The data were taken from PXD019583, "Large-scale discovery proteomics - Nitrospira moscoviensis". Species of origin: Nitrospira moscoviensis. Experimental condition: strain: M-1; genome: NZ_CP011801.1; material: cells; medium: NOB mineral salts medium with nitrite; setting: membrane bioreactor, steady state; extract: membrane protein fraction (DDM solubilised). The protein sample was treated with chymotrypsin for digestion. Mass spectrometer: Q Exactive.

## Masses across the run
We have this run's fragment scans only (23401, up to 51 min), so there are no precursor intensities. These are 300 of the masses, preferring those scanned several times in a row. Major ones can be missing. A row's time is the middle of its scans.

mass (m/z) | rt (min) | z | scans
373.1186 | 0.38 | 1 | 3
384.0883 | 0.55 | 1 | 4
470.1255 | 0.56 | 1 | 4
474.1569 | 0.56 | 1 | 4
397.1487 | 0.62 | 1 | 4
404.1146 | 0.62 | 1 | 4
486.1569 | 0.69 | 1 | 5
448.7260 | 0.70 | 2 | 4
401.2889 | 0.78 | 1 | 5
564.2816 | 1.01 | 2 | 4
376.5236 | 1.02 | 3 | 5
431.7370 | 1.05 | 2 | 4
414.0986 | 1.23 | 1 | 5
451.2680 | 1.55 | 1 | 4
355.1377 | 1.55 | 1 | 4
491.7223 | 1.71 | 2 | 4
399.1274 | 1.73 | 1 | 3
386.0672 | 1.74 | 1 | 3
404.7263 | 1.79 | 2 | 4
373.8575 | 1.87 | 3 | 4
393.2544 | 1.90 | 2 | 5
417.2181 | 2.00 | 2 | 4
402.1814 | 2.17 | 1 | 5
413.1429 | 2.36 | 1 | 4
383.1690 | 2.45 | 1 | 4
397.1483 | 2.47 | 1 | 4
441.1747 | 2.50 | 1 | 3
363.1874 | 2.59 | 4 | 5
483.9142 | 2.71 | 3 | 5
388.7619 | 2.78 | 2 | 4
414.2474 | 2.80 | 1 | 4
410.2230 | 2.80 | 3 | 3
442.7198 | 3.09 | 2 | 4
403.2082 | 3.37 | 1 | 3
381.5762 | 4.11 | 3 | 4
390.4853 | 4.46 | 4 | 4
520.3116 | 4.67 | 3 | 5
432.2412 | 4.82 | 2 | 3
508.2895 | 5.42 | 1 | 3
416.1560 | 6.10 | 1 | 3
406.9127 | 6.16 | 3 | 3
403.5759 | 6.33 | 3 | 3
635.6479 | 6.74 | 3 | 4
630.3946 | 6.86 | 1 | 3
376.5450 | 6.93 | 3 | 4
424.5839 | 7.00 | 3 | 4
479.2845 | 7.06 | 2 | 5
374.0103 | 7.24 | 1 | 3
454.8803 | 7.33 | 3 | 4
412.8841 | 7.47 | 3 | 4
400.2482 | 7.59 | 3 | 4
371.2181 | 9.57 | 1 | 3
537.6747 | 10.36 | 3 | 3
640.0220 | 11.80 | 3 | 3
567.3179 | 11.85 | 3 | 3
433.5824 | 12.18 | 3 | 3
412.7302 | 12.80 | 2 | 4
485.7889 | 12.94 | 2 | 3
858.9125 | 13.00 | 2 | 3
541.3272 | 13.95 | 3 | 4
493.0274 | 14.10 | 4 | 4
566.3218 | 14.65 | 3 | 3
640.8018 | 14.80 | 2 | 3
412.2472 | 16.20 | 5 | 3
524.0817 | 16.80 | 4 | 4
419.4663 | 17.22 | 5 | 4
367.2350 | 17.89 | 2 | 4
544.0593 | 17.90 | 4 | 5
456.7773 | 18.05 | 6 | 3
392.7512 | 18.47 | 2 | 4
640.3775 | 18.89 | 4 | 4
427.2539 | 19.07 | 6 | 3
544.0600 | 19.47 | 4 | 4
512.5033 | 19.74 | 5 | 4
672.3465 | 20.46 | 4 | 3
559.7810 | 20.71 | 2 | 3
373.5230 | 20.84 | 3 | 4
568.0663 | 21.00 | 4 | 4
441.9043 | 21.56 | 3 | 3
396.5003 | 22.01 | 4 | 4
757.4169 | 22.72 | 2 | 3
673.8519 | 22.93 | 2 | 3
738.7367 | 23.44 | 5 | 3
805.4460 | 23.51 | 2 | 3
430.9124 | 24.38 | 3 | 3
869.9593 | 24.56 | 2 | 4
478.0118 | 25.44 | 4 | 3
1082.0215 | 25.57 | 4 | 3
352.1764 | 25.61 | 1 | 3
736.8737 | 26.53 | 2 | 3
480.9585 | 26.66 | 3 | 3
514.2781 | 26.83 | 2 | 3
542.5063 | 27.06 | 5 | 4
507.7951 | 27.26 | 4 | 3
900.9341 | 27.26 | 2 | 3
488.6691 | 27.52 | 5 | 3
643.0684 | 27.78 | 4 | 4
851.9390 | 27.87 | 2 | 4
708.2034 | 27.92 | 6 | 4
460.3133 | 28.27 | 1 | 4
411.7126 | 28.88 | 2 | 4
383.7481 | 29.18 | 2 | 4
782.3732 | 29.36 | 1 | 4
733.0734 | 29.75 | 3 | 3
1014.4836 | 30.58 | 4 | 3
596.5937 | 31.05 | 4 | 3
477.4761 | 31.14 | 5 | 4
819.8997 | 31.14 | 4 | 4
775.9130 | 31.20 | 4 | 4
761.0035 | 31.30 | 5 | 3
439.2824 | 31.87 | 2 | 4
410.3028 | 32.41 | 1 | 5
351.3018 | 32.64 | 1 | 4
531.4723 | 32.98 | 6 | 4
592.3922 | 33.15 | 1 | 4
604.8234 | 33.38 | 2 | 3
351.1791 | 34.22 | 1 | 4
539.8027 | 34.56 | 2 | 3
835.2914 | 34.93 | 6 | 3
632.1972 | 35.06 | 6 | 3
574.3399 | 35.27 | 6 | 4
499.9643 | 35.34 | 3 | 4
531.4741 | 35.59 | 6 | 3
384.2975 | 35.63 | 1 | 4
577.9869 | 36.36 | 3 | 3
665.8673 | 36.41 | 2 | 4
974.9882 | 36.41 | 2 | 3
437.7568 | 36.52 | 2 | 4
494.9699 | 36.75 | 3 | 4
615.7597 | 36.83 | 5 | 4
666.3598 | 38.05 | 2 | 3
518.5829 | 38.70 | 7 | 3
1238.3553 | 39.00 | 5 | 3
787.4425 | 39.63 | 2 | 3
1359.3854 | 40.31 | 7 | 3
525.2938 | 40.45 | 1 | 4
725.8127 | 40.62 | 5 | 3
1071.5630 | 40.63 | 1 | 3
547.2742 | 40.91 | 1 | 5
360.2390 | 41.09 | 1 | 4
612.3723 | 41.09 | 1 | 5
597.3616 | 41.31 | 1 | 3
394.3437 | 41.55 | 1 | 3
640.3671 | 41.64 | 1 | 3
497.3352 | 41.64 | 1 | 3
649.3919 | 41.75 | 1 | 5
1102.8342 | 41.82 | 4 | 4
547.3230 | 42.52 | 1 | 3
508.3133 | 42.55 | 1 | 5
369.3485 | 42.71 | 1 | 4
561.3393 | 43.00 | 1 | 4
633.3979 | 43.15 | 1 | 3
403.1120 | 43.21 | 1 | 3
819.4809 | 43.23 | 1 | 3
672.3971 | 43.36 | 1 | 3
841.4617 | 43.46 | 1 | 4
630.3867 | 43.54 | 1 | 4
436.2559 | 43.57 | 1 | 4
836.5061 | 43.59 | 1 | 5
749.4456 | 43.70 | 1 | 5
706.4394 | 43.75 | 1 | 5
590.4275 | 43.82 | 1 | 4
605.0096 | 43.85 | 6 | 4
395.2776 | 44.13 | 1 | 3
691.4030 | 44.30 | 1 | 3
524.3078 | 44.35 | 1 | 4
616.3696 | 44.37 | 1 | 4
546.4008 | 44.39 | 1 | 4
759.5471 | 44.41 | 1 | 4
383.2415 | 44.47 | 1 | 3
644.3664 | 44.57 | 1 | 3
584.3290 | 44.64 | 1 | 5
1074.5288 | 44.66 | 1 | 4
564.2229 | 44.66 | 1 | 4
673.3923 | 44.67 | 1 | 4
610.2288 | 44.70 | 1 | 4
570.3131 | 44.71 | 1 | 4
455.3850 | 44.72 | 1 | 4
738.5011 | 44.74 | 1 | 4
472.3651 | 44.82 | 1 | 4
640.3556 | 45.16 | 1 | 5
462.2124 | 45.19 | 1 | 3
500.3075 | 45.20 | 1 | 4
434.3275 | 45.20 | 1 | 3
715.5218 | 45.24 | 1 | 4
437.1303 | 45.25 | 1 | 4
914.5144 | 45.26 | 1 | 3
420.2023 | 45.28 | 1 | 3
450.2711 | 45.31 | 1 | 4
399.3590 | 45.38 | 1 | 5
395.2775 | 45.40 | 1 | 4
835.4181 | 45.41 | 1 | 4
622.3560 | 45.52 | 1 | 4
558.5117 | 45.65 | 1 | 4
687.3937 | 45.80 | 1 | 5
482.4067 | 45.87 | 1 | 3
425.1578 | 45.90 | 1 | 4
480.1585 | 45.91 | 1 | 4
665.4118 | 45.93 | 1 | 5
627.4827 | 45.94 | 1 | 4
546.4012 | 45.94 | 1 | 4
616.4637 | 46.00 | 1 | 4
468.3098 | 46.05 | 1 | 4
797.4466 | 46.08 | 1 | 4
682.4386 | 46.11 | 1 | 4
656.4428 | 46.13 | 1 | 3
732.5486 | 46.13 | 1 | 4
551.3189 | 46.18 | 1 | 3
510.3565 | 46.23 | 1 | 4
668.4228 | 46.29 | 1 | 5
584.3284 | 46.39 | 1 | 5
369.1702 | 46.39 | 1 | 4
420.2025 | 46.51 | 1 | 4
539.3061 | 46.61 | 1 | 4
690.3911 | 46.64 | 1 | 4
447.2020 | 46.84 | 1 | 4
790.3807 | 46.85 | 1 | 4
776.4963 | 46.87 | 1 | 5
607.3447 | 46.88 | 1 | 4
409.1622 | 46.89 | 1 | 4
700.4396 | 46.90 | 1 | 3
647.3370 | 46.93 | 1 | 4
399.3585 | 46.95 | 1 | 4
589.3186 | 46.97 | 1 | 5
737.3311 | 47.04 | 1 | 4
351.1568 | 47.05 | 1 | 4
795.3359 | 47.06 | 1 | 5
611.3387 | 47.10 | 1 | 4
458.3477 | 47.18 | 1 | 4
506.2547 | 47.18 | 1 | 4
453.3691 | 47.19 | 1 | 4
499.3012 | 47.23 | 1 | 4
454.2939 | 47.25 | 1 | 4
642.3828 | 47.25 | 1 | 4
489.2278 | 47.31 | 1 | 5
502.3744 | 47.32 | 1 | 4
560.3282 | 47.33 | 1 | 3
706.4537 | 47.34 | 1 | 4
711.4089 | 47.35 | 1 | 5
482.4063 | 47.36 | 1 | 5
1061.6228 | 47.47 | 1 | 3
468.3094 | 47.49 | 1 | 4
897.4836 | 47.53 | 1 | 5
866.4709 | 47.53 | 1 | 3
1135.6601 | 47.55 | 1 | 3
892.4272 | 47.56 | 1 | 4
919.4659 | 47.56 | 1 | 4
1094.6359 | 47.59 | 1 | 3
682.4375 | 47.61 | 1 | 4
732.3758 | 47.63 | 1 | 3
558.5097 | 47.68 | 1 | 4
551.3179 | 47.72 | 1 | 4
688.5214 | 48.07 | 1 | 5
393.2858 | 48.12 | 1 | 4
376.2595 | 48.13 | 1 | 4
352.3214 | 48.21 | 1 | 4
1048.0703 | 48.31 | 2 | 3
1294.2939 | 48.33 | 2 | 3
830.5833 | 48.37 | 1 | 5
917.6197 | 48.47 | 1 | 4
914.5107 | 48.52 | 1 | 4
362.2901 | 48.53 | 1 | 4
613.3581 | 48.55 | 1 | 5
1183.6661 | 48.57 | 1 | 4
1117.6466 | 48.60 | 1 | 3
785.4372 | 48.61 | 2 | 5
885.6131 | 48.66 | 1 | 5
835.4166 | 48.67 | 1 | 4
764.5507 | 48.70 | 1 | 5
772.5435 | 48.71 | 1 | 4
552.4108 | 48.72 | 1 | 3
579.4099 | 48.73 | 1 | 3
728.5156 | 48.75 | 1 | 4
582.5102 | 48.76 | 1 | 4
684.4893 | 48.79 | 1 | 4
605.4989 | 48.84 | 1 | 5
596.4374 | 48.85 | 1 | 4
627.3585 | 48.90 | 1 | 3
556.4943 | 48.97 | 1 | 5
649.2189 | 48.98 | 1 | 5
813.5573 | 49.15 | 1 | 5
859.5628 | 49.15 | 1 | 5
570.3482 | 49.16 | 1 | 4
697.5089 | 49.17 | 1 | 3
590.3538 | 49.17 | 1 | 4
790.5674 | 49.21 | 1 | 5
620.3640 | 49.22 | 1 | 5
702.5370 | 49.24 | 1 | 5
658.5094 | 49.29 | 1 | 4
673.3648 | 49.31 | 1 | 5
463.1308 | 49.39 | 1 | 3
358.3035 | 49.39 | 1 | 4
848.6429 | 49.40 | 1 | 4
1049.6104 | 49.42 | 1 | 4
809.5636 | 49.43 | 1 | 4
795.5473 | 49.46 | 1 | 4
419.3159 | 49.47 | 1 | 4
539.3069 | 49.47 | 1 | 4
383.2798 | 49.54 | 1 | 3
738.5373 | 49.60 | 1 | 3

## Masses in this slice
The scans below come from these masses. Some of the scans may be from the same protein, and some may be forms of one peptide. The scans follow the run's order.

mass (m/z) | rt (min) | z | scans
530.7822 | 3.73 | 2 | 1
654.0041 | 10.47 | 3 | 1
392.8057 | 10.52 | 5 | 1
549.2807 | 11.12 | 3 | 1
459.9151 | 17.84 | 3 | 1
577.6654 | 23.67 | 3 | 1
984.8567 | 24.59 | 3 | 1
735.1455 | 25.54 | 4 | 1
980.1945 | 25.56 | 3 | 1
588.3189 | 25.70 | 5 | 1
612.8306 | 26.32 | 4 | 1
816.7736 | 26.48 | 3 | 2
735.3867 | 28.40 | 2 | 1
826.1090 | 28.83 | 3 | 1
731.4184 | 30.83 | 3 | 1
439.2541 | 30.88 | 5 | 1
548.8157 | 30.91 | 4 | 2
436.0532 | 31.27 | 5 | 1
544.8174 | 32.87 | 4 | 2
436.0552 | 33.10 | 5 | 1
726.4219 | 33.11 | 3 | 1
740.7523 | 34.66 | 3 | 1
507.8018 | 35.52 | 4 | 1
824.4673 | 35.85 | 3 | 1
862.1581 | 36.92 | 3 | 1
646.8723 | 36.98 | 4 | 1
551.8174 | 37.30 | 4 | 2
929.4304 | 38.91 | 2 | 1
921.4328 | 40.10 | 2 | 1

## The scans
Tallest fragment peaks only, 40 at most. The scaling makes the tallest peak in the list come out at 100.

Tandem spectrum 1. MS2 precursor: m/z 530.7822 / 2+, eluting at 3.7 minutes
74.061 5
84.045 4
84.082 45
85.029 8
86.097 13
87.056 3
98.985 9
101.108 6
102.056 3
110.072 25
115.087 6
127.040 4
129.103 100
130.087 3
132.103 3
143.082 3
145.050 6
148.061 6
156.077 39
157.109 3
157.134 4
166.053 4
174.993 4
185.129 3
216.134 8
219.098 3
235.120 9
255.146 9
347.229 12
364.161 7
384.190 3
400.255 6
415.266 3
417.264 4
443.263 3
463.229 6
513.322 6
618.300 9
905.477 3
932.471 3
Fragment matches: 156.077 = y1; 255.146 = y2; 384.190 = y3; 618.300 = y5; 932.471 = y9; 443.263 = b5; 905.477 = b9; 101.108 = a1; 415.266 = a5; 364.161 = int PHE; 463.229 = int PHEV; 84.045 = imm(E-H2O); 84.082 = imm(K-NH3); 86.097 = imm(L/I); 102.056 = imm(E); 110.072 = imm(H)
Best match: KGGSIPHEVH
Estimated probability: 99%
Close rivals: none

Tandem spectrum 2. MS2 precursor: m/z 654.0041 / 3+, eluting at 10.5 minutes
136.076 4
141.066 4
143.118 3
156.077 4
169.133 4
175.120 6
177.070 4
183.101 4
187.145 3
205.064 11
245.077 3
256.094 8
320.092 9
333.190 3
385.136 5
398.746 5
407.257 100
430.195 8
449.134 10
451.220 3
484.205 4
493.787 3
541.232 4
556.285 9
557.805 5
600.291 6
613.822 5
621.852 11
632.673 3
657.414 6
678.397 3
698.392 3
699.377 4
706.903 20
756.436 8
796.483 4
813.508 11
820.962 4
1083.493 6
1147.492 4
Fragment matches: 175.120 = y1; 333.190 = y3; 813.508 = y7; 407.257 = y7 2+; 557.805 = y10 2+; 621.852 = y11 2+; 678.397 = y12 2+; 706.903 = y13 2+; 756.436 = y14 2+; 820.962 = y15 2+; 205.064 = b2; 320.092 = b3; 449.134 = b4; 1147.492 = b11; 796.483 = y7-NH3; 398.746 = y7-NH3 2+; 698.392 = y13-NH3 2+; 141.066 = b2-CH4SO; 256.094 = b3-CH4SO; 385.136 = b4-CH4SO; 484.205 = b5-CH4SO; 1083.493 = b11-CH4SO; 177.070 = a2; 632.673 = precursor-CH4SO 3+; 245.077 = int DE; 430.195 = int KEGD
Best match: M[+15.9949]GDEVGIKEGDPVKRTGR
Estimated probability: 99%
Close rivals: none

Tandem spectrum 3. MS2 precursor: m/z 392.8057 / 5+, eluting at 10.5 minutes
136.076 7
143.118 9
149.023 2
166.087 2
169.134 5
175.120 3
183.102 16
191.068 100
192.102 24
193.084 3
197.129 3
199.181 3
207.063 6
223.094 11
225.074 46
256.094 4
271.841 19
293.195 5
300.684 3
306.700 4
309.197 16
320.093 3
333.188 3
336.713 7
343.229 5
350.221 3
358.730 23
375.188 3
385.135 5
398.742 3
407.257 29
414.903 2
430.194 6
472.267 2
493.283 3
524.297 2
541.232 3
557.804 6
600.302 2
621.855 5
The same neutral mass as scan 2, in a different charge state and at about the same time. Recurring here: scan 2's b3, y1, y3, y7 2+, y10 2+ and y11 2+.
Fragment matches: 175.120 = y1; 333.188 = y3; 309.197 = y5 2+; 358.730 = y6 2+; 407.257 = y7 2+; 271.841 = y7 3+; 493.283 = y9 2+; 557.804 = y10 2+; 621.855 = y11 2+; 414.903 = y11 3+; 320.093 = b3; 472.267 = y4-NH3; 300.684 = y5-NH3 2+; 350.221 = y6-NH3 2+; 398.742 = y7-NH3 2+; 256.094 = b3-CH4SO; 385.135 = b4-CH4SO; 430.194 = int KEGD
Best match: M[+15.9949]GDEVGIKEGDPVKRTGR
Estimated probability: 99%
Close rivals: none

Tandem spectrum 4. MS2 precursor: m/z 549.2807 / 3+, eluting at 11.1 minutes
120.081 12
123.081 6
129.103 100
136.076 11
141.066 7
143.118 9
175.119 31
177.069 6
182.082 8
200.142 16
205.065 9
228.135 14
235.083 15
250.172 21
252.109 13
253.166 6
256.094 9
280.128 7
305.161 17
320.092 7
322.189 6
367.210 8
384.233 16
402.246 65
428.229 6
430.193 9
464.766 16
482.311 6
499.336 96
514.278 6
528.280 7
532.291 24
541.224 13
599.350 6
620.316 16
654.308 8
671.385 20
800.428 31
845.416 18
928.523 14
Relative to scan 2, this peptide measures about 314.17 Da lighter. The peaks in common include scan 2's b2, b3 and y1. Shifted by that mass, divided by the ion's charge: scan 2's y7 to 499.336 (y4 here), y7 2+ to 250.172 (y4 2+ here), y11 2+ to 464.766 (y8 2+ here), y14 2+ to 599.350 (y11 2+ here).
Fragment matches: 175.119 = y1; 499.336 = y4; 250.172 = y4 2+; 671.385 = y6; 800.428 = y7; 928.523 = y8; 464.766 = y8 2+; 599.350 = y11 2+; 205.065 = b2; 320.092 = b3; 482.311 = y4-NH3; 141.066 = b2-CH4SO; 256.094 = b3-CH4SO; 541.224 = b6-CH4SO; 654.308 = b7-CH4SO; 177.069 = a2; 430.193 = int KEGD
Best match: M[+15.9949]GDEVGIKEGDPVKR
Estimated probability: 99%
Close rivals: none

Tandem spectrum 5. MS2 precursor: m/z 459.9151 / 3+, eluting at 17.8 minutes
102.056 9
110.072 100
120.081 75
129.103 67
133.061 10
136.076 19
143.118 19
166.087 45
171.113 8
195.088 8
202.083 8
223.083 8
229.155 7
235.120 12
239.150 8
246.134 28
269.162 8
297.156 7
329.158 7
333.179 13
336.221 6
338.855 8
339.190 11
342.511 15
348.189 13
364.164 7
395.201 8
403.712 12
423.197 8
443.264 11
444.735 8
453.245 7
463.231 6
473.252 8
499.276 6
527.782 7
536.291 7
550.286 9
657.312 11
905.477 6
Relative to scan 1, this peptide measures about 317.17 Da heavier. The peaks in common include scan 1's b5 and b9. Shifted by that mass: that scan's y1 to 473.252 (y4 here).
Fragment matches: 166.087 = y1; 473.252 = y4; 443.264 = b5; 339.190 = b7 2+; 403.712 = b8 2+; 905.477 = b9; 453.245 = b9 2+; 550.286 = b11 2+; 395.201 = b8-NH3 2+; 444.735 = b9-NH3 2+; 143.118 = int GL-CO; 171.113 = int GL; 195.088 = int HG; 202.083 = int GGS; 235.120 = int PH; 364.164 = int PHE; 423.197 = int EVHG; 463.231 = int PHEV; 657.312 = int PHEVHG; 102.056 = imm(E); 110.072 = imm(H); 120.081 = imm(F)
Best match: KGGSIPHEVHGLF
Estimated probability: 99%
Close rivals: none

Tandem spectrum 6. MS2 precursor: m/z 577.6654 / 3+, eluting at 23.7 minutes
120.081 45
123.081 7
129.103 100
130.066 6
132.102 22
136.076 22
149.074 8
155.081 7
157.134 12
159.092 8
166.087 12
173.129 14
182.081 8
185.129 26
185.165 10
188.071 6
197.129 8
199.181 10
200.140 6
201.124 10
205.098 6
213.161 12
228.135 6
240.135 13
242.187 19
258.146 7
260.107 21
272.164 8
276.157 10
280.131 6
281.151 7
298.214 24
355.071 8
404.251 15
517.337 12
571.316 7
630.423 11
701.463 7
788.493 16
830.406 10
Fragment matches: 276.157 = y2; 404.251 = y3; 517.337 = y4; 630.423 = y5; 701.463 = y6; 788.493 = y7; 260.107 = b2; 830.406 = b7; 129.103 = y1-H2O; 258.146 = y2-H2O; 130.066 = y2-NH3 2+; 272.164 = int ISA; 298.214 = int AII
Best match: MQIKAEEISAIIKEK
Estimated probability: 99%
Close rivals: none

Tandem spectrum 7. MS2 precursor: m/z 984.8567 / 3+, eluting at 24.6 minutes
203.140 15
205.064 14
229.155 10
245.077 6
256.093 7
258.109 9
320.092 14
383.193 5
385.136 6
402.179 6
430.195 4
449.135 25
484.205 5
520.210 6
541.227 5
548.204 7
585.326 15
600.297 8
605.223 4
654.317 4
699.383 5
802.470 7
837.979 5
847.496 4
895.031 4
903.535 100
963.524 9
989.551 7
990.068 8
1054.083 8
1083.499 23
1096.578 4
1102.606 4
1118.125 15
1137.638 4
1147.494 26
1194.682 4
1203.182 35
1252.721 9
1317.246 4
Compared with scan 3, this peptide measures about 992.56 Da heavier. Recurring here: scan 3's b3. Shifted by that mass, divided by the ion's charge: scan 3's y7 2+ to 903.535 (y17 2+ here), y9 2+ to 989.551 (y19 2+ here), y10 2+ to 1054.083 (y20 2+ here), y11 2+ to 1118.125 (y21 2+ here).
Fragment matches: 203.140 = y2; 585.326 = y6; 903.535 = y17 2+; 989.551 = y19 2+; 1054.083 = y20 2+; 1118.125 = y21 2+; 1203.182 = y23 2+; 1252.721 = y24 2+; 1317.246 = y25 2+; 205.064 = b2; 320.092 = b3; 449.135 = b4; 548.204 = b5; 605.223 = b6; 1147.494 = b11; 895.031 = y17-NH3 2+; 256.093 = b3-CH4SO; 385.136 = b4-CH4SO; 484.205 = b5-CH4SO; 541.227 = b6-CH4SO; 1083.499 = b11-CH4SO; 520.210 = a5; 963.524 = precursor-CH4SO 3+; 245.077 = int DE; 258.109 = int GEA; 383.193 = int PVGE; 430.195 = int KEGD
Best match: M[+15.9949]GDEVGIKEGDPVKRTGRIAEIPVGEAL
Estimated probability: 90%
Close rivals: none

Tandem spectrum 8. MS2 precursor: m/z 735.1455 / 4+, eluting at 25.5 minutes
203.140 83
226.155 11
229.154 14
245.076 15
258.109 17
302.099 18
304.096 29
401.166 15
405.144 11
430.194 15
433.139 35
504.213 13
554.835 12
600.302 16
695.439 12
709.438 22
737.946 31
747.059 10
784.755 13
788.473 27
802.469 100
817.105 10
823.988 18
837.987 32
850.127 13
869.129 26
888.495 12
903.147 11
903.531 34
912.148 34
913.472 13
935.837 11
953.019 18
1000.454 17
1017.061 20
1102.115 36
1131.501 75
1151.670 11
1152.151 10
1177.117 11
Fragment matches: 203.140 = y2; 903.531 = y17 2+; 802.469 = y23 3+; 304.096 = b3; 433.139 = b4; 1131.501 = b11; 747.059 = b21 3+; 784.755 = b22 3+; 817.105 = b23 3+; 850.127 = b24 3+; 869.129 = b25 3+; 912.148 = b26 3+; 935.837 = b27 3+; 405.144 = a4; 245.076 = int DE; 258.109 = int GEA; 302.099 = int GDE; 401.166 = int GDEV; 430.194 = int KEGD
Best match: MGDEVGIKEGDPVKRTGRIAEIPVGEAL selected as M+1
Estimated probability: 90%
Close rivals: none

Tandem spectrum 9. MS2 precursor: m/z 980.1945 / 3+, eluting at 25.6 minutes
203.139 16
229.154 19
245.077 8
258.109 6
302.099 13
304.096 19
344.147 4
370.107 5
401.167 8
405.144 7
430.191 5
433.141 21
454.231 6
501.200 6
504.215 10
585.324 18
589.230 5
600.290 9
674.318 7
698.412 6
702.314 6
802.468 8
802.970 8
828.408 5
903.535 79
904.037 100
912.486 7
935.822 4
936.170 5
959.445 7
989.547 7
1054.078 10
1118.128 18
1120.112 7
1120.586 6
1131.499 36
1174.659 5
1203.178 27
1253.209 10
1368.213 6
Fragment matches: 203.139 = y2; 585.324 = y6; 698.412 = y7; 903.535 = y17 2+; 989.547 = y19 2+; 1054.078 = y20 2+; 1118.128 = y21 2+; 1174.659 = y22 2+; 1203.178 = y23 2+; 304.096 = b3; 433.141 = b4; 589.230 = b6; 702.314 = b7; 959.445 = b9; 1131.499 = b11; 405.144 = a4; 674.318 = a7; 245.077 = int DE; 258.109 = int GEA; 302.099 = int GDE; 344.147 = int DEV; 401.167 = int GDEV; 430.191 = int KEGD; 454.231 = int PVGEA; 904.037 = y17 2+ 13C
Best match: MGDEVGIKEGDPVKRTGRIAEIPVGEAL selected as M+2
Estimated probability: 90%
Close rivals: none

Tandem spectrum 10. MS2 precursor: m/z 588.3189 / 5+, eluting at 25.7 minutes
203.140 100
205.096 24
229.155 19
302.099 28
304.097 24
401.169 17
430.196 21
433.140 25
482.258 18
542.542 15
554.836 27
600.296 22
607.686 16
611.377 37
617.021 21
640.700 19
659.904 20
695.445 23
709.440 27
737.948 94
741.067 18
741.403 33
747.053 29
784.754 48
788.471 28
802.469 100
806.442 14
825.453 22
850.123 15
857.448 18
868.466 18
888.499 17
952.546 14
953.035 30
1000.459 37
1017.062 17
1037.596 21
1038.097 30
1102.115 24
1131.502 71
Fragment matches: 203.140 = y2; 304.097 = b3; 433.140 = b4; 1131.502 = b11; 747.053 = b21 3+; 784.754 = b22 3+; 850.123 = b24 3+; 952.546 = y18-NH3 2+; 302.099 = int GDE; 401.169 = int GDEV; 430.196 = int KEGD
Best match: MGDEVGIKEGDPVKRTGRIAEIPVGEAL selected as M+1
Estimated probability: 90%
Close rivals: none

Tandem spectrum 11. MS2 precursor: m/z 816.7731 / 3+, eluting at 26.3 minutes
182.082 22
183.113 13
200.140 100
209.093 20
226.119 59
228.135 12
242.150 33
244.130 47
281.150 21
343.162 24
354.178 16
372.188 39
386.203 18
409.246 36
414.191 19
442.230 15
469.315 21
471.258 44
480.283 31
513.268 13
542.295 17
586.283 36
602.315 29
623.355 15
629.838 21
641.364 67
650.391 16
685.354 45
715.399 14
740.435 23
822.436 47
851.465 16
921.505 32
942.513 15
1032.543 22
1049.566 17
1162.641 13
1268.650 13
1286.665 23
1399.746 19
Fragment matches: 182.082 = y1; 281.150 = y2; 409.246 = y3; 480.283 = y4; 650.391 = y6; 822.436 = y8; 921.505 = y9; 1049.566 = y10; 1162.641 = y11; 244.130 = b2; 372.188 = b3; 471.258 = b4; 586.283 = b5; 685.354 = b6; 1286.665 = b12; 1399.746 = b13; 1032.543 = y10-NH3; 226.119 = b2-H2O; 354.178 = b3-H2O; 513.268 = b9-H2O 2+; 1268.650 = b12-H2O; 200.140 = int AK; 228.135 = int QV; 242.150 = int IQ; 343.162 = int QVD; 442.230 = int QVDV
Best match: DKQVDVKETGSVIQVGDGIAKVY
Estimated probability: 99%
Close rivals: none

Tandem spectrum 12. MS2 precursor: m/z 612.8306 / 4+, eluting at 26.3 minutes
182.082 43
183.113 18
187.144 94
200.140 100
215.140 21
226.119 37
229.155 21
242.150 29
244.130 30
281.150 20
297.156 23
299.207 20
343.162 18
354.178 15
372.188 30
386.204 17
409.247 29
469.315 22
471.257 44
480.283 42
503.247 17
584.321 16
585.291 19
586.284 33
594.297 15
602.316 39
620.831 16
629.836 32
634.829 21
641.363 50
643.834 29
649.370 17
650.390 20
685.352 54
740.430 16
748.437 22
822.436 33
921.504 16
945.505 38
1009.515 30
The same neutral mass as scan 11, at another charge and at about the same time. Recurring here: that scan's b6, y1, y2, y3, y4, y6, y8 and y9.
Fragment matches: 182.082 = y1; 281.150 = y2; 409.247 = y3; 480.283 = y4; 650.390 = y6; 822.436 = y8; 921.504 = y9; 244.130 = b2; 372.188 = b3; 471.257 = b4; 586.284 = b5; 685.352 = b6; 594.297 = b11 2+; 643.834 = b12 2+; 226.119 = b2-H2O; 354.178 = b3-H2O; 585.291 = b11-H2O 2+; 634.829 = b12-H2O 2+; 200.140 = int AK; 242.150 = int IQ; 299.207 = int AKV; 343.162 = int QVD
Best match: DKQVDVKETGSVIQVGDGIAKVY
Estimated probability: 99%
Close rivals: none

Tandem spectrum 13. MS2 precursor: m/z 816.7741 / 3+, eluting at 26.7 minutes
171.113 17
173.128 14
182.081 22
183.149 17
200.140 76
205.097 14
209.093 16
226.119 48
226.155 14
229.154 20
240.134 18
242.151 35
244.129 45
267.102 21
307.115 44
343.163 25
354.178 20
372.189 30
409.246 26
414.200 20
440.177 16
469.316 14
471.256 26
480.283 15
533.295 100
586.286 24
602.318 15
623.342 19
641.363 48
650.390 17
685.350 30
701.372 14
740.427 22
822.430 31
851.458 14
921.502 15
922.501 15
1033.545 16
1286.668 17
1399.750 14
Same precursor as scan 11 and at about the same time. The peaks in common include scan 11's b12, b13, y1, y3, y4, y6, y8 and y9.
Fragment matches: 182.081 = y1; 409.246 = y3; 480.283 = y4; 650.390 = y6; 822.430 = y8; 921.502 = y9; 244.129 = b2; 372.189 = b3; 471.256 = b4; 586.286 = b5; 685.350 = b6; 1286.668 = b12; 1399.750 = b13; 226.119 = b2-H2O; 354.178 = b3-H2O; 242.151 = int GIA; 343.163 = int QVD; 922.501 = y9 13C
Best match: DKQVDVKETGSVIQVGDGIAKVY
Estimated probability: 99%
Close rivals: none

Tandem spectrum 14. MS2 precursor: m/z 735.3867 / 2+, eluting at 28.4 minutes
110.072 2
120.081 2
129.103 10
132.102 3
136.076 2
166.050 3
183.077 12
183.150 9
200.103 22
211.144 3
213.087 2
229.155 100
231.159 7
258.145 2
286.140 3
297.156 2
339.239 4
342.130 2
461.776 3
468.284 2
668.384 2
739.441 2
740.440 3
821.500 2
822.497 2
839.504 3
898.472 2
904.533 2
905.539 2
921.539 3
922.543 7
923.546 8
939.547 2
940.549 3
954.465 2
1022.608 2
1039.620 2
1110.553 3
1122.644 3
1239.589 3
Fragment matches: 132.102 = y1; 286.140 = b3; 898.472 = b8; 1110.553 = b10; 1239.589 = b11; 258.145 = a3
Best match: DGLTQLRNPDEVL
Estimated probability: 90%
Close rivals: none

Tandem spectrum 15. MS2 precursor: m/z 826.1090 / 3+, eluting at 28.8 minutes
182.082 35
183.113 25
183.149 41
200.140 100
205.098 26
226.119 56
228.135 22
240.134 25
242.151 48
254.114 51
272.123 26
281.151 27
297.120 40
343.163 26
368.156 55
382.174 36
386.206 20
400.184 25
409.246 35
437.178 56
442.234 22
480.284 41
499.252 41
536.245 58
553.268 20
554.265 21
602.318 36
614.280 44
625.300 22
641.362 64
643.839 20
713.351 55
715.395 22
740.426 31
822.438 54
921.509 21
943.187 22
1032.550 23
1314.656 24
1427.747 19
Compared with scan 13, the neutral mass is about 28.00 Da heavier. The peaks in common include that scan's y1, y3, y4, y8 and y9. Shifted by that mass: that scan's b3 to 400.184, b4 to 499.252, b5 to 614.280, b6 to 713.351, b12 to 1314.656.
Fragment matches: 182.082 = y1; 281.151 = y2; 409.246 = y3; 480.284 = y4; 822.438 = y8; 921.509 = y9; 272.123 = b2; 400.184 = b3; 499.252 = b4; 614.280 = b5; 713.351 = b6; 1314.656 = b12; 1427.747 = b13; 254.114 = b2-H2O; 382.174 = b3-H2O; 242.151 = int GIA; 343.163 = int QVD; 442.234 = int QVDV
Best match: [+27.9949]-DKQVDVKETGSVIQVGDGIAKVY
Estimated probability: 90%
Close rivals: none

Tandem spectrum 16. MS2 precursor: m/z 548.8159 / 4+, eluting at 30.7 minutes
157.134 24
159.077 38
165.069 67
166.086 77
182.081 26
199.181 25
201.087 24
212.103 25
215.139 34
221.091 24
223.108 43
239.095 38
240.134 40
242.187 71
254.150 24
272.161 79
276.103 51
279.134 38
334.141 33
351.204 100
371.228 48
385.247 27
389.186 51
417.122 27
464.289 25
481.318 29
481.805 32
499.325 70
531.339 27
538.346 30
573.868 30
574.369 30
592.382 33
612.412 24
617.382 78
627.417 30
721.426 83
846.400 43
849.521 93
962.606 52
Fragment matches: 166.086 = y1; 223.108 = y2; 351.204 = y3; 464.289 = y4; 592.382 = y5; 721.426 = y6; 849.521 = y7; 962.606 = y8; 481.805 = y8 2+; 538.346 = y9 2+; 573.868 = y10 2+; 617.382 = y11 2+; 276.103 = b2; 389.186 = b3; 846.400 = b7; 212.103 = b2-CH4SO; 159.077 = int SA; 201.087 = int AE; 242.187 = int IK; 254.150 = int ISA-H2O; 272.161 = int ISA; 371.228 = int IKE; 385.247 = int ISAI; 499.325 = int IKEK; 574.369 = y10 2+ 13C
Best match: M[+15.9949]QIKAEEISAIIKEKIKGF
Estimated probability: 99%
Close rivals: none

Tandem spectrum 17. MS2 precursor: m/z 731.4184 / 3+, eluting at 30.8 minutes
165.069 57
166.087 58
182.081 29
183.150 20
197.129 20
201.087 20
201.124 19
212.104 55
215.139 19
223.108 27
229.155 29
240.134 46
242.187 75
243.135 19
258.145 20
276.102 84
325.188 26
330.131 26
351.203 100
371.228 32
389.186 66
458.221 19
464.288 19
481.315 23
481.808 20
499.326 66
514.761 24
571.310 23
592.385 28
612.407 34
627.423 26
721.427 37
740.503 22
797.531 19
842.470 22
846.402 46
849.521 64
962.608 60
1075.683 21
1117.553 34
Same neutral mass as scan 16, in a different charge state and at about the same time. Recurring here: that scan's y2, y3, y4, y5, y6, y7, y8 and y8 2+.
Fragment matches: 166.087 = y1; 223.108 = y2; 351.203 = y3; 464.288 = y4; 592.385 = y5; 721.427 = y6; 849.521 = y7; 962.608 = y8; 481.808 = y8 2+; 1075.683 = y9; 276.102 = b2; 389.186 = b3; 846.402 = b7; 1117.553 = b10; 212.104 = b2-CH4SO; 325.188 = b3-CH4SO; 514.761 = b9-H2O 2+; 201.087 = int AE; 201.124 = int IS; 215.139 = int EI-CO; 240.134 = int KE-H2O; 242.187 = int IK; 243.135 = int EI; 258.145 = int KE; 330.131 = int AEE; 371.228 = int IKE; 499.326 = int IKEK
Best match: M[+15.9949]QIKAEEISAIIKEKIKGF
Estimated probability: 99%
Close rivals: none

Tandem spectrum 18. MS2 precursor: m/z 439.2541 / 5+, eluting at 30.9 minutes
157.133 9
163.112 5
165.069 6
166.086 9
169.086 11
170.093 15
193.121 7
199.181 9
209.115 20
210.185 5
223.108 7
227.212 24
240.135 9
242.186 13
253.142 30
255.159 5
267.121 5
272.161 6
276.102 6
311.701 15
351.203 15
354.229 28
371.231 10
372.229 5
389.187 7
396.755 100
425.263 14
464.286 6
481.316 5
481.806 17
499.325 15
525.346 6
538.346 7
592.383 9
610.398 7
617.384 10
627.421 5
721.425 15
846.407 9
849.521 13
The same neutral mass as scan 16, at another charge and at about the same time. Recurring here: that scan's y3, y4, y5, y6, y7, y8 2+, y9 2+ and y11 2+.
Fragment matches: 166.086 = y1; 223.108 = y2; 351.203 = y3; 464.286 = y4; 592.383 = y5; 721.425 = y6; 849.521 = y7; 425.263 = y7 2+; 481.806 = y8 2+; 538.346 = y9 2+; 617.384 = y11 2+; 276.102 = b2; 389.187 = b3; 846.407 = b7; 272.161 = int ISA; 371.231 = int IKE; 499.325 = int IKEK
Best match: M[+15.9949]QIKAEEISAIIKEKIKGF
Estimated probability: 99%
Close rivals: none

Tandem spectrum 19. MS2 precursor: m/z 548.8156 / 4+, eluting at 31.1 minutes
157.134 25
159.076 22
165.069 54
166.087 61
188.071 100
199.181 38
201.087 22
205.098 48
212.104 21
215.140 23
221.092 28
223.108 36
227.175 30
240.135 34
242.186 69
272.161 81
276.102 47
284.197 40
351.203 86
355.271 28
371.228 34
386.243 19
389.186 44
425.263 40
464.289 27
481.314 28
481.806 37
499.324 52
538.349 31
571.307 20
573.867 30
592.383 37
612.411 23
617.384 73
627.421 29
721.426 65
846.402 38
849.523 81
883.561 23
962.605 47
The same neutral mass as scan 17, in a different charge state and at about the same time. The peaks in common include scan 17's y2, y3, y4, y5, y6, y7, y8 and y8 2+.
Fragment matches: 166.087 = y1; 223.108 = y2; 351.203 = y3; 464.289 = y4; 592.383 = y5; 721.426 = y6; 849.523 = y7; 425.263 = y7 2+; 962.605 = y8; 481.806 = y8 2+; 538.349 = y9 2+; 573.867 = y10 2+; 617.384 = y11 2+; 276.102 = b2; 389.186 = b3; 846.402 = b7; 205.098 = y2-H2O; 212.104 = b2-CH4SO; 159.076 = int SA; 199.181 = int II-CO; 201.087 = int AE; 227.175 = int II; 242.186 = int IK; 272.161 = int ISA; 355.271 = int IIK; 371.228 = int IKE; 386.243 = int KEK; 499.324 = int IKEK
Best match: M[+15.9949]QIKAEEISAIIKEKIKGF
Estimated probability: 99%
Close rivals: none

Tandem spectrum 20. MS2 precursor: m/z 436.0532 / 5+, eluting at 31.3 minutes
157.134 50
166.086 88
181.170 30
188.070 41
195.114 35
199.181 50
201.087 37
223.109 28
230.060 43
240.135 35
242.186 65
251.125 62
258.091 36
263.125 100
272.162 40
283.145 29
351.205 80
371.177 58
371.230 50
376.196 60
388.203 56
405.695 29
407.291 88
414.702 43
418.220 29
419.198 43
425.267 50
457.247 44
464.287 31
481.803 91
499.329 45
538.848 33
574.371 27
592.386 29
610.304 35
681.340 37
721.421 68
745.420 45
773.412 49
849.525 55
Against scan 19, the neutral mass is about 16.00 Da lighter. Shared peaks include that scan's y2, y3, y4, y5, y6, y7, y7 2+ and y8 2+.
Fragment matches: 166.086 = y1; 223.109 = y2; 351.205 = y3; 464.287 = y4; 592.386 = y5; 721.421 = y6; 849.525 = y7; 425.267 = y7 2+; 481.803 = y8 2+; 272.162 = int ISA; 371.230 = int IKE; 499.329 = int IKEK
Best match: MQIKAEEISAIIKEKIKGF
Estimated probability: 90%
Close rivals: none

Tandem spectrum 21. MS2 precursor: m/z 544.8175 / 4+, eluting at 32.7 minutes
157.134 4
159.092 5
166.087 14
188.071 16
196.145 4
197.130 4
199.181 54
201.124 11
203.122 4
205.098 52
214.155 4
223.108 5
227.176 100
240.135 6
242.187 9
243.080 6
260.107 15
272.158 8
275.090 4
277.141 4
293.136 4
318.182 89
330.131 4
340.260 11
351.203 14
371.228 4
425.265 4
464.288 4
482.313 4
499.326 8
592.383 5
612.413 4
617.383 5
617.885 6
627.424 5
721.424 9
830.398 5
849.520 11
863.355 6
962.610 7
Same neutral mass as scan 20, in a different charge state. Recurring here: scan 20's y1, y2, y3, y4, y5, y6, y7 and y7 2+.
Fragment matches: 166.087 = y1; 223.108 = y2; 351.203 = y3; 464.288 = y4; 592.383 = y5; 721.424 = y6; 849.520 = y7; 425.265 = y7 2+; 962.610 = y8; 617.383 = y11 2+; 260.107 = b2; 205.098 = y2-H2O; 243.080 = b2-NH3; 617.885 = y11 2+ 13C
Best match: MQIKAEEISAIIKEKIKGF
Estimated probability: 99%
Close rivals: none

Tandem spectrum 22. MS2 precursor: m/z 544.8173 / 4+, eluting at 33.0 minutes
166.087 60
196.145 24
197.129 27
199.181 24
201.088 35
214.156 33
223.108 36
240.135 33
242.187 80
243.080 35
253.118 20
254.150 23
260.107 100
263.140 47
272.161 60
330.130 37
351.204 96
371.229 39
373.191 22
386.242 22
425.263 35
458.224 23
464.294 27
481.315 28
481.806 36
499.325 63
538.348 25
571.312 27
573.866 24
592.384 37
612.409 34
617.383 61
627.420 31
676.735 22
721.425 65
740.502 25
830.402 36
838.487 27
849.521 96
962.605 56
The same precursor as scan 21 and at about the same time. Recurring here: scan 21's y2, y3, y5, y6, y7, y7 2+, y8 and y11 2+.
Fragment matches: 166.087 = y1; 223.108 = y2; 351.204 = y3; 592.384 = y5; 721.425 = y6; 849.521 = y7; 425.263 = y7 2+; 962.605 = y8; 481.806 = y8 2+; 538.348 = y9 2+; 573.866 = y10 2+; 617.383 = y11 2+; 838.487 = y15 2+; 260.107 = b2; 373.191 = b3; 830.402 = b7; 243.080 = b2-NH3; 201.088 = int AE; 242.187 = int IK; 254.150 = int ISA-H2O; 272.161 = int ISA; 330.130 = int AEE; 371.229 = int IKE; 386.242 = int KEK; 458.224 = int KAEE; 499.325 = int IKEK
Best match: MQIKAEEISAIIKEKIKGF
Estimated probability: 99%
Close rivals: none

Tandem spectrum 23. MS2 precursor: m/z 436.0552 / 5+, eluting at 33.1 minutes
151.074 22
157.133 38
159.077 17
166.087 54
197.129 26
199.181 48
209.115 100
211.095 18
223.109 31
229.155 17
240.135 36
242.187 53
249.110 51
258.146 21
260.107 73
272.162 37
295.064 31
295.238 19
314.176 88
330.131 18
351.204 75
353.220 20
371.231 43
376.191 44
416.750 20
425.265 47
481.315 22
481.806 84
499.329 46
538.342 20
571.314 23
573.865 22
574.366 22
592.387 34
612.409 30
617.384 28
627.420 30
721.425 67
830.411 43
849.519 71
The same neutral mass as scan 22, at another charge and at about the same time. Recurring here: that scan's y3, y5, y6, y7, y7 2+, y8 2+, y10 2+ and y11 2+.
Fragment matches: 166.087 = y1; 223.109 = y2; 351.204 = y3; 592.387 = y5; 721.425 = y6; 849.519 = y7; 425.265 = y7 2+; 481.806 = y8 2+; 573.865 = y10 2+; 617.384 = y11 2+; 260.107 = b2; 830.411 = b7; 416.750 = y7-NH3 2+; 159.077 = int SA; 240.135 = int KE-H2O; 242.187 = int IK; 258.146 = int KE; 272.162 = int ISA; 330.131 = int AEE; 353.220 = int IKE-H2O; 371.231 = int IKE; 499.329 = int IKEK; 574.366 = y10 2+ 13C
Best match: MQIKAEEISAIIKEKIKGF
Estimated probability: 99%
Close rivals: none

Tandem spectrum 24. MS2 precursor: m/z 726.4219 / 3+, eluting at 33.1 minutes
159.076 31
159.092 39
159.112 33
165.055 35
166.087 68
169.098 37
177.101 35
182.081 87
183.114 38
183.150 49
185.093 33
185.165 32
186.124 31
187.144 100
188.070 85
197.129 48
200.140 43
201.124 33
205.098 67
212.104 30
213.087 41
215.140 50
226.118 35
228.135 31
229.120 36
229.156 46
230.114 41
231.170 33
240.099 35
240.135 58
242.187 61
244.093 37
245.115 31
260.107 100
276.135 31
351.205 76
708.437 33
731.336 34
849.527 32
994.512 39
Fragment matches: 166.087 = y1; 351.205 = y3; 849.527 = y7; 260.107 = b2; 205.098 = y2-H2O
Best match: MQIKAEEISAIIKEKIKGF selected as M+1
Estimated probability: 60%
Close rivals: none

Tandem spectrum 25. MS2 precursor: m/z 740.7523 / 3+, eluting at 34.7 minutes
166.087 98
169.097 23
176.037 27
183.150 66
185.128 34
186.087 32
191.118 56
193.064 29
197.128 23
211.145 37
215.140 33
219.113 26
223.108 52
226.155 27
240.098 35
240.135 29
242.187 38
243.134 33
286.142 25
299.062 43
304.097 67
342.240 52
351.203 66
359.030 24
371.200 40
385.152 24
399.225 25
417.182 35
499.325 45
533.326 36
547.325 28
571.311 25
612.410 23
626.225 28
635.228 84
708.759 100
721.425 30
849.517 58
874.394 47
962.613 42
Relative to scan 16, the neutral mass is about 28.00 Da heavier. The peaks in common include that scan's y1, y2, y3, y6, y7 and y8. Shifted by that mass: that scan's b2 to 304.097, b3 to 417.182, b7 to 874.394.
Fragment matches: 166.087 = y1; 223.108 = y2; 351.203 = y3; 721.425 = y6; 849.517 = y7; 962.613 = y8; 176.037 = b1; 304.097 = b2; 417.182 = b3; 874.394 = b7; 240.098 = b2-CH4SO; 499.325 = int IKEK
Best match: [+27.9949]-M[+15.9949]QIKAEEISAIIKEKIKGF
Estimated probability: 90%
Close rivals: none

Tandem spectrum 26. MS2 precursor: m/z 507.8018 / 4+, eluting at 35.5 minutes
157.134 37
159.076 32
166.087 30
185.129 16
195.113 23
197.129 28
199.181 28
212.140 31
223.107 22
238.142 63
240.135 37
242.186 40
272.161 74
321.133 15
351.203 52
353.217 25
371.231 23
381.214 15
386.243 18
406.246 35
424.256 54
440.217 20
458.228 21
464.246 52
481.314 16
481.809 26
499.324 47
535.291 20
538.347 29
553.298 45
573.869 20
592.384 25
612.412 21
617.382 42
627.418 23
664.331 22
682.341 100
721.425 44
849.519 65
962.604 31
Against scan 20, the neutral mass is about 148.05 Da lighter. Recurring here: that scan's y1, y2, y3, y5, y6, y7 and y8 2+.
Fragment matches: 166.087 = y1; 223.107 = y2; 351.203 = y3; 592.384 = y5; 721.425 = y6; 849.519 = y7; 962.604 = y8; 481.809 = y8 2+; 538.347 = y9 2+; 573.869 = y10 2+; 617.382 = y11 2+; 353.217 = b3; 424.256 = b4; 553.298 = b5; 682.341 = b6; 406.246 = b4-H2O; 535.291 = b5-H2O; 664.331 = b6-H2O; 197.129 = a2; 157.134 = int AI-CO; 159.076 = int SA; 185.129 = int AI; 242.186 = int IK; 272.161 = int ISA; 371.231 = int IKE; 386.243 = int KEK; 458.228 = int KAEE; 499.324 = int IKEK
Best match: [-17.0265]-QIKAEEISAIIKEKIKGF
Estimated probability: 99%
Close rivals: none

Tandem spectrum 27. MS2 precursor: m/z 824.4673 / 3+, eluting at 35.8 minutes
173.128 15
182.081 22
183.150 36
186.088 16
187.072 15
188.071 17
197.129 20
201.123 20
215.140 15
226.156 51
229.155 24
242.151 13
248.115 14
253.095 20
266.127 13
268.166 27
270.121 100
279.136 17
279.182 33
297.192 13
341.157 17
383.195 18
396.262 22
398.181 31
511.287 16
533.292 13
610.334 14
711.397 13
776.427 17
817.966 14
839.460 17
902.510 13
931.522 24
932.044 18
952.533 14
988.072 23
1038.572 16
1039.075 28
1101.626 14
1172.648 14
Fragment matches: 270.121 = y2; 341.157 = y3; 398.181 = y4; 610.334 = y6; 1038.572 = y22 2+; 226.156 = b2; 297.192 = b3; 396.262 = b4; 511.287 = b5; 839.460 = b9; 952.533 = b10; 931.522 = b20 2+; 988.072 = b21 2+; 1101.626 = b24 2+; 253.095 = y2-NH3; 279.182 = b3-H2O; 186.088 = int AGG; 242.151 = int IAG; 266.127 = int GAH; 268.166 = int PAV; 383.195 = int PAVD; 1039.075 = y22 2+ 13C
Best match: KPAVDGTGIIAGGAVRAVVELVGAHN
Estimated probability: 90%
Close rivals: none

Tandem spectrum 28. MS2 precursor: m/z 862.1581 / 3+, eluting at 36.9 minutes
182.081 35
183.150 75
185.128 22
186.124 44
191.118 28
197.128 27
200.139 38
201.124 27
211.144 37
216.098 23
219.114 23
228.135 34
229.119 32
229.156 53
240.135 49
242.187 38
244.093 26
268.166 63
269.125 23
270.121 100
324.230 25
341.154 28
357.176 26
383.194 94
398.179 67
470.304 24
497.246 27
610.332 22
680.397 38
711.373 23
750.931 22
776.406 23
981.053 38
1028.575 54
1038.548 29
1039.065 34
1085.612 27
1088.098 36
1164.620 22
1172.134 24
Compared with scan 27, the neutral mass is about 113.07 Da heavier. Shared peaks include scan 27's y2, y3, y4 and y6.
Fragment matches: 270.121 = y2; 341.154 = y3; 398.179 = y4; 497.246 = y5; 610.332 = y6; 981.053 = y21 2+; 1088.098 = y23 2+; 1172.134 = y25 2+; 242.187 = b2; 197.128 = b4-NH3 2+; 216.098 = int GTG; 228.135 = int GAV; 268.166 = int PAV; 383.194 = int PAVD
Best match: LKPAVDGTGIIAGGAVRAVVELVGAHN
Estimated probability: 90%
Close rivals: none

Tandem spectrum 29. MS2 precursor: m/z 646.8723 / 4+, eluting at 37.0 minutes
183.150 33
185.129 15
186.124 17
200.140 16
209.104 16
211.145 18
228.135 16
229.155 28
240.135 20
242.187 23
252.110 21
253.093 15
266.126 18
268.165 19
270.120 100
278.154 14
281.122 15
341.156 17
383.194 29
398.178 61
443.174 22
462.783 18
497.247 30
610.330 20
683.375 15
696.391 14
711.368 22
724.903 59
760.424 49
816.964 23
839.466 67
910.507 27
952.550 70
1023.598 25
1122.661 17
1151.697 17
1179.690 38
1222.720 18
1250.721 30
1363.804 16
Same neutral mass as scan 28, at another charge and at about the same time. The peaks in common include scan 28's b2, y2, y3, y4, y5 and y6.
Fragment matches: 270.120 = y2; 341.156 = y3; 398.178 = y4; 497.247 = y5; 610.330 = y6; 696.391 = y14 2+; 724.903 = y15 2+; 760.424 = y16 2+; 816.964 = y17 2+; 242.187 = b2; 839.466 = b9; 952.550 = b10; 1250.721 = b14; 1122.661 = b24 2+; 252.110 = y2-H2O; 253.093 = y2-NH3; 1222.720 = a14; 185.129 = int IA; 209.104 = int AH; 228.135 = int GAV; 266.126 = int GAH; 268.165 = int PAV; 383.194 = int PAVD
Best match: LKPAVDGTGIIAGGAVRAVVELVGAHN
Estimated probability: 90%
Close rivals: none

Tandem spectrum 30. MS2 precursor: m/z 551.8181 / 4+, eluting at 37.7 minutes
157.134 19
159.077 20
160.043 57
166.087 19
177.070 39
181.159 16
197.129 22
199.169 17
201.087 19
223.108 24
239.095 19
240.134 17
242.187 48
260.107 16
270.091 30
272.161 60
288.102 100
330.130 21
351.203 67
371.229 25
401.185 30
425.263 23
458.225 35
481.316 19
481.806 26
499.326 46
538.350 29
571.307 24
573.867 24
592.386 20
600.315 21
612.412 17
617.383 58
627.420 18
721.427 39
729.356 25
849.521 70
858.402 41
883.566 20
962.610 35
Against scan 25, the neutral mass is about 15.99 Da lighter. Shared peaks include scan 25's y1, y2, y3, y6, y7 and y8. Moved by the same mass: scan 25's b1 to 160.043, b2 to 288.102, b3 to 401.185, b7 to 858.402.
Fragment matches: 166.087 = y1; 223.108 = y2; 351.203 = y3; 592.386 = y5; 721.427 = y6; 849.521 = y7; 425.263 = y7 2+; 962.610 = y8; 481.806 = y8 2+; 538.350 = y9 2+; 573.867 = y10 2+; 617.383 = y11 2+; 160.043 = b1; 288.102 = b2; 401.185 = b3; 600.315 = b5; 729.356 = b6; 858.402 = b7; 270.091 = b2-H2O; 260.107 = a2; 159.077 = int SA; 201.087 = int AE; 242.187 = int IK; 272.161 = int ISA; 330.130 = int AEE; 371.229 = int IKE; 458.225 = int KAEE; 499.326 = int IKEK
Best match: [+27.9949]-MQIKAEEISAIIKEKIKGF
Estimated probability: 85%
Close rivals: none

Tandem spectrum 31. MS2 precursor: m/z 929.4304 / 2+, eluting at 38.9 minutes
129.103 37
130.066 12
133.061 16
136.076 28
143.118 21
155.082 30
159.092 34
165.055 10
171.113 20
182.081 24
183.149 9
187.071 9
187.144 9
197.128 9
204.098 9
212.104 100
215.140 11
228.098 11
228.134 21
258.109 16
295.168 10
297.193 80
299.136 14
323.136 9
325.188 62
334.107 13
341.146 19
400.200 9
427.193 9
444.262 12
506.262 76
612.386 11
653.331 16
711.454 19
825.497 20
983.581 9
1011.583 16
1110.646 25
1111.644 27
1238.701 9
Fragment matches: 182.081 = y1; 295.168 = y2; 506.262 = y5; 653.331 = y6; 171.113 = b2; 143.118 = a2; 212.104 = int PGG; 228.134 = int GGL; 258.109 = int EGA; 325.188 = int PGGL; 334.107 = int GEM[+15.9949]; 136.076 = imm(Y)
Best match: GLEGAMAGEM[+15.9949]LEFPGGLY
Estimated probability: 55%
Close rivals: GLEGAM[+15.9949]AGEMLEFPGGLY 35%
Localization is not certain.
Probable co-eluting peptide: ARVTALVNWVQQTLAAN, 2+, precursor 928.02. Ions: 133.061 = y1; 204.098 = y2; 612.386 = b6; 711.454 = b7; 825.497 = b8; 1110.646 = b10; 1238.701 = b11

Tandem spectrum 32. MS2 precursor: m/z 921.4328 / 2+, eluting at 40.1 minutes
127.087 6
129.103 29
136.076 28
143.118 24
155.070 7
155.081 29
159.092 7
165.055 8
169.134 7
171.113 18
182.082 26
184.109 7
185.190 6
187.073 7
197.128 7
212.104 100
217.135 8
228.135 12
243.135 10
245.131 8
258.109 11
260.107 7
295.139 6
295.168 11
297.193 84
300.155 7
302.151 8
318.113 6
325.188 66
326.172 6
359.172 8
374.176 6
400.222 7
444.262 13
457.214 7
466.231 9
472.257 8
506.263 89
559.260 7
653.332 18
Fragment matches: 182.082 = y1; 295.168 = y2; 506.263 = y5; 653.332 = y6; 171.113 = b2; 300.155 = b3; 559.260 = b6; 143.118 = a2; 212.104 = int PGG; 228.135 = int GGL; 258.109 = int EGA; 260.107 = int GAM; 302.151 = int FPG; 318.113 = int GEM; 325.188 = int PGGL; 359.172 = int FPGG; 374.176 = int EML; 136.076 = imm(Y)
Best match: GLEGAMAGEMLEFPGGLY
Estimated probability: 90%
Close rivals: none

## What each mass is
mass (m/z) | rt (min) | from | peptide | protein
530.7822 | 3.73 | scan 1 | KGGSIPHEVH | rpsE
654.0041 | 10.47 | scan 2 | M[+15.9949]GDEVGIKEGDPVKRTGR | atpA
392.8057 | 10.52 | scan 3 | M[+15.9949]GDEVGIKEGDPVKRTGR | atpA
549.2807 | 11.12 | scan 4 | M[+15.9949]GDEVGIKEGDPVKR | atpA
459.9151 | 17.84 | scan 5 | KGGSIPHEVHGLF | rpsE
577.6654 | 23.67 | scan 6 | MQIKAEEISAIIKEK | atpA
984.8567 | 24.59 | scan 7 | M[+15.9949]GDEVGIKEGDPVKRTGRIAEIPVGEAL | atpA
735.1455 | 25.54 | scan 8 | MGDEVGIKEGDPVKRTGRIAEIPVGEAL selected as M+1 | atpA
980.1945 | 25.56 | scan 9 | MGDEVGIKEGDPVKRTGRIAEIPVGEAL selected as M+2 | atpA
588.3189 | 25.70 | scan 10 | MGDEVGIKEGDPVKRTGRIAEIPVGEAL selected as M+1 | atpA
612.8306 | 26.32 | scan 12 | DKQVDVKETGSVIQVGDGIAKVY | atpA
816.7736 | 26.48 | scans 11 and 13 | DKQVDVKETGSVIQVGDGIAKVY | atpA
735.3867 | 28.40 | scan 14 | DGLTQLRNPDEVL | rpsE
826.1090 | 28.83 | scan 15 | [+27.9949]-DKQVDVKETGSVIQVGDGIAKVY | atpA
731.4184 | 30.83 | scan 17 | M[+15.9949]QIKAEEISAIIKEKIKGF | atpA
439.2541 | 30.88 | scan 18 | M[+15.9949]QIKAEEISAIIKEKIKGF | atpA
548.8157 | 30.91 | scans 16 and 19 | M[+15.9949]QIKAEEISAIIKEKIKGF | atpA
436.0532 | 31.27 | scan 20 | MQIKAEEISAIIKEKIKGF | atpA
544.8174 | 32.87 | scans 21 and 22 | MQIKAEEISAIIKEKIKGF | atpA
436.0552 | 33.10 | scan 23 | MQIKAEEISAIIKEKIKGF | atpA
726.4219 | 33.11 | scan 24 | MQIKAEEISAIIKEKIKGF selected as M+1 (uncertain) | atpA, if the peptide is right
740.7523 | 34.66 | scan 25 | [+27.9949]-M[+15.9949]QIKAEEISAIIKEKIKGF | atpA
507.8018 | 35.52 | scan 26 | [-17.0265]-QIKAEEISAIIKEKIKGF | atpA
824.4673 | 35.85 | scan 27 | KPAVDGTGIIAGGAVRAVVELVGAHN | rpsE
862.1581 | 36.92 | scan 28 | LKPAVDGTGIIAGGAVRAVVELVGAHN | rpsE
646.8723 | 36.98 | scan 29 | LKPAVDGTGIIAGGAVRAVVELVGAHN | rpsE
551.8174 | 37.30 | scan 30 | [+27.9949]-MQIKAEEISAIIKEKIKGF | atpA
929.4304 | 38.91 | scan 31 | GLEGAMAGEM[+15.9949]LEFPGGLY (site uncertain) | atpA
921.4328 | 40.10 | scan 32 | GLEGAMAGEMLEFPGGLY | atpA

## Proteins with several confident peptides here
- Scans 1, 5, 14, 27, 28 and 29: 5 peptides of Small ribosomal subunit protein uS5 (rpsE, A0A0K2G9K2). These scans cover residues 76-88, 95-121 and 141-153 of its 169 residues.
- Scans 2, 3, 4, 6, 7, 8, 9, 10, 11, 12, 13, 15, 16, 17, 18, 19, 20, 21, 22, 23, 25, 26, 30, 31 and 32: 8 peptides of ATP synthase subunit alpha (atpA, A0A0K2G725). These scans cover residues 1-60 and 76-103 of its 505 residues. Scan 24 may belong here too.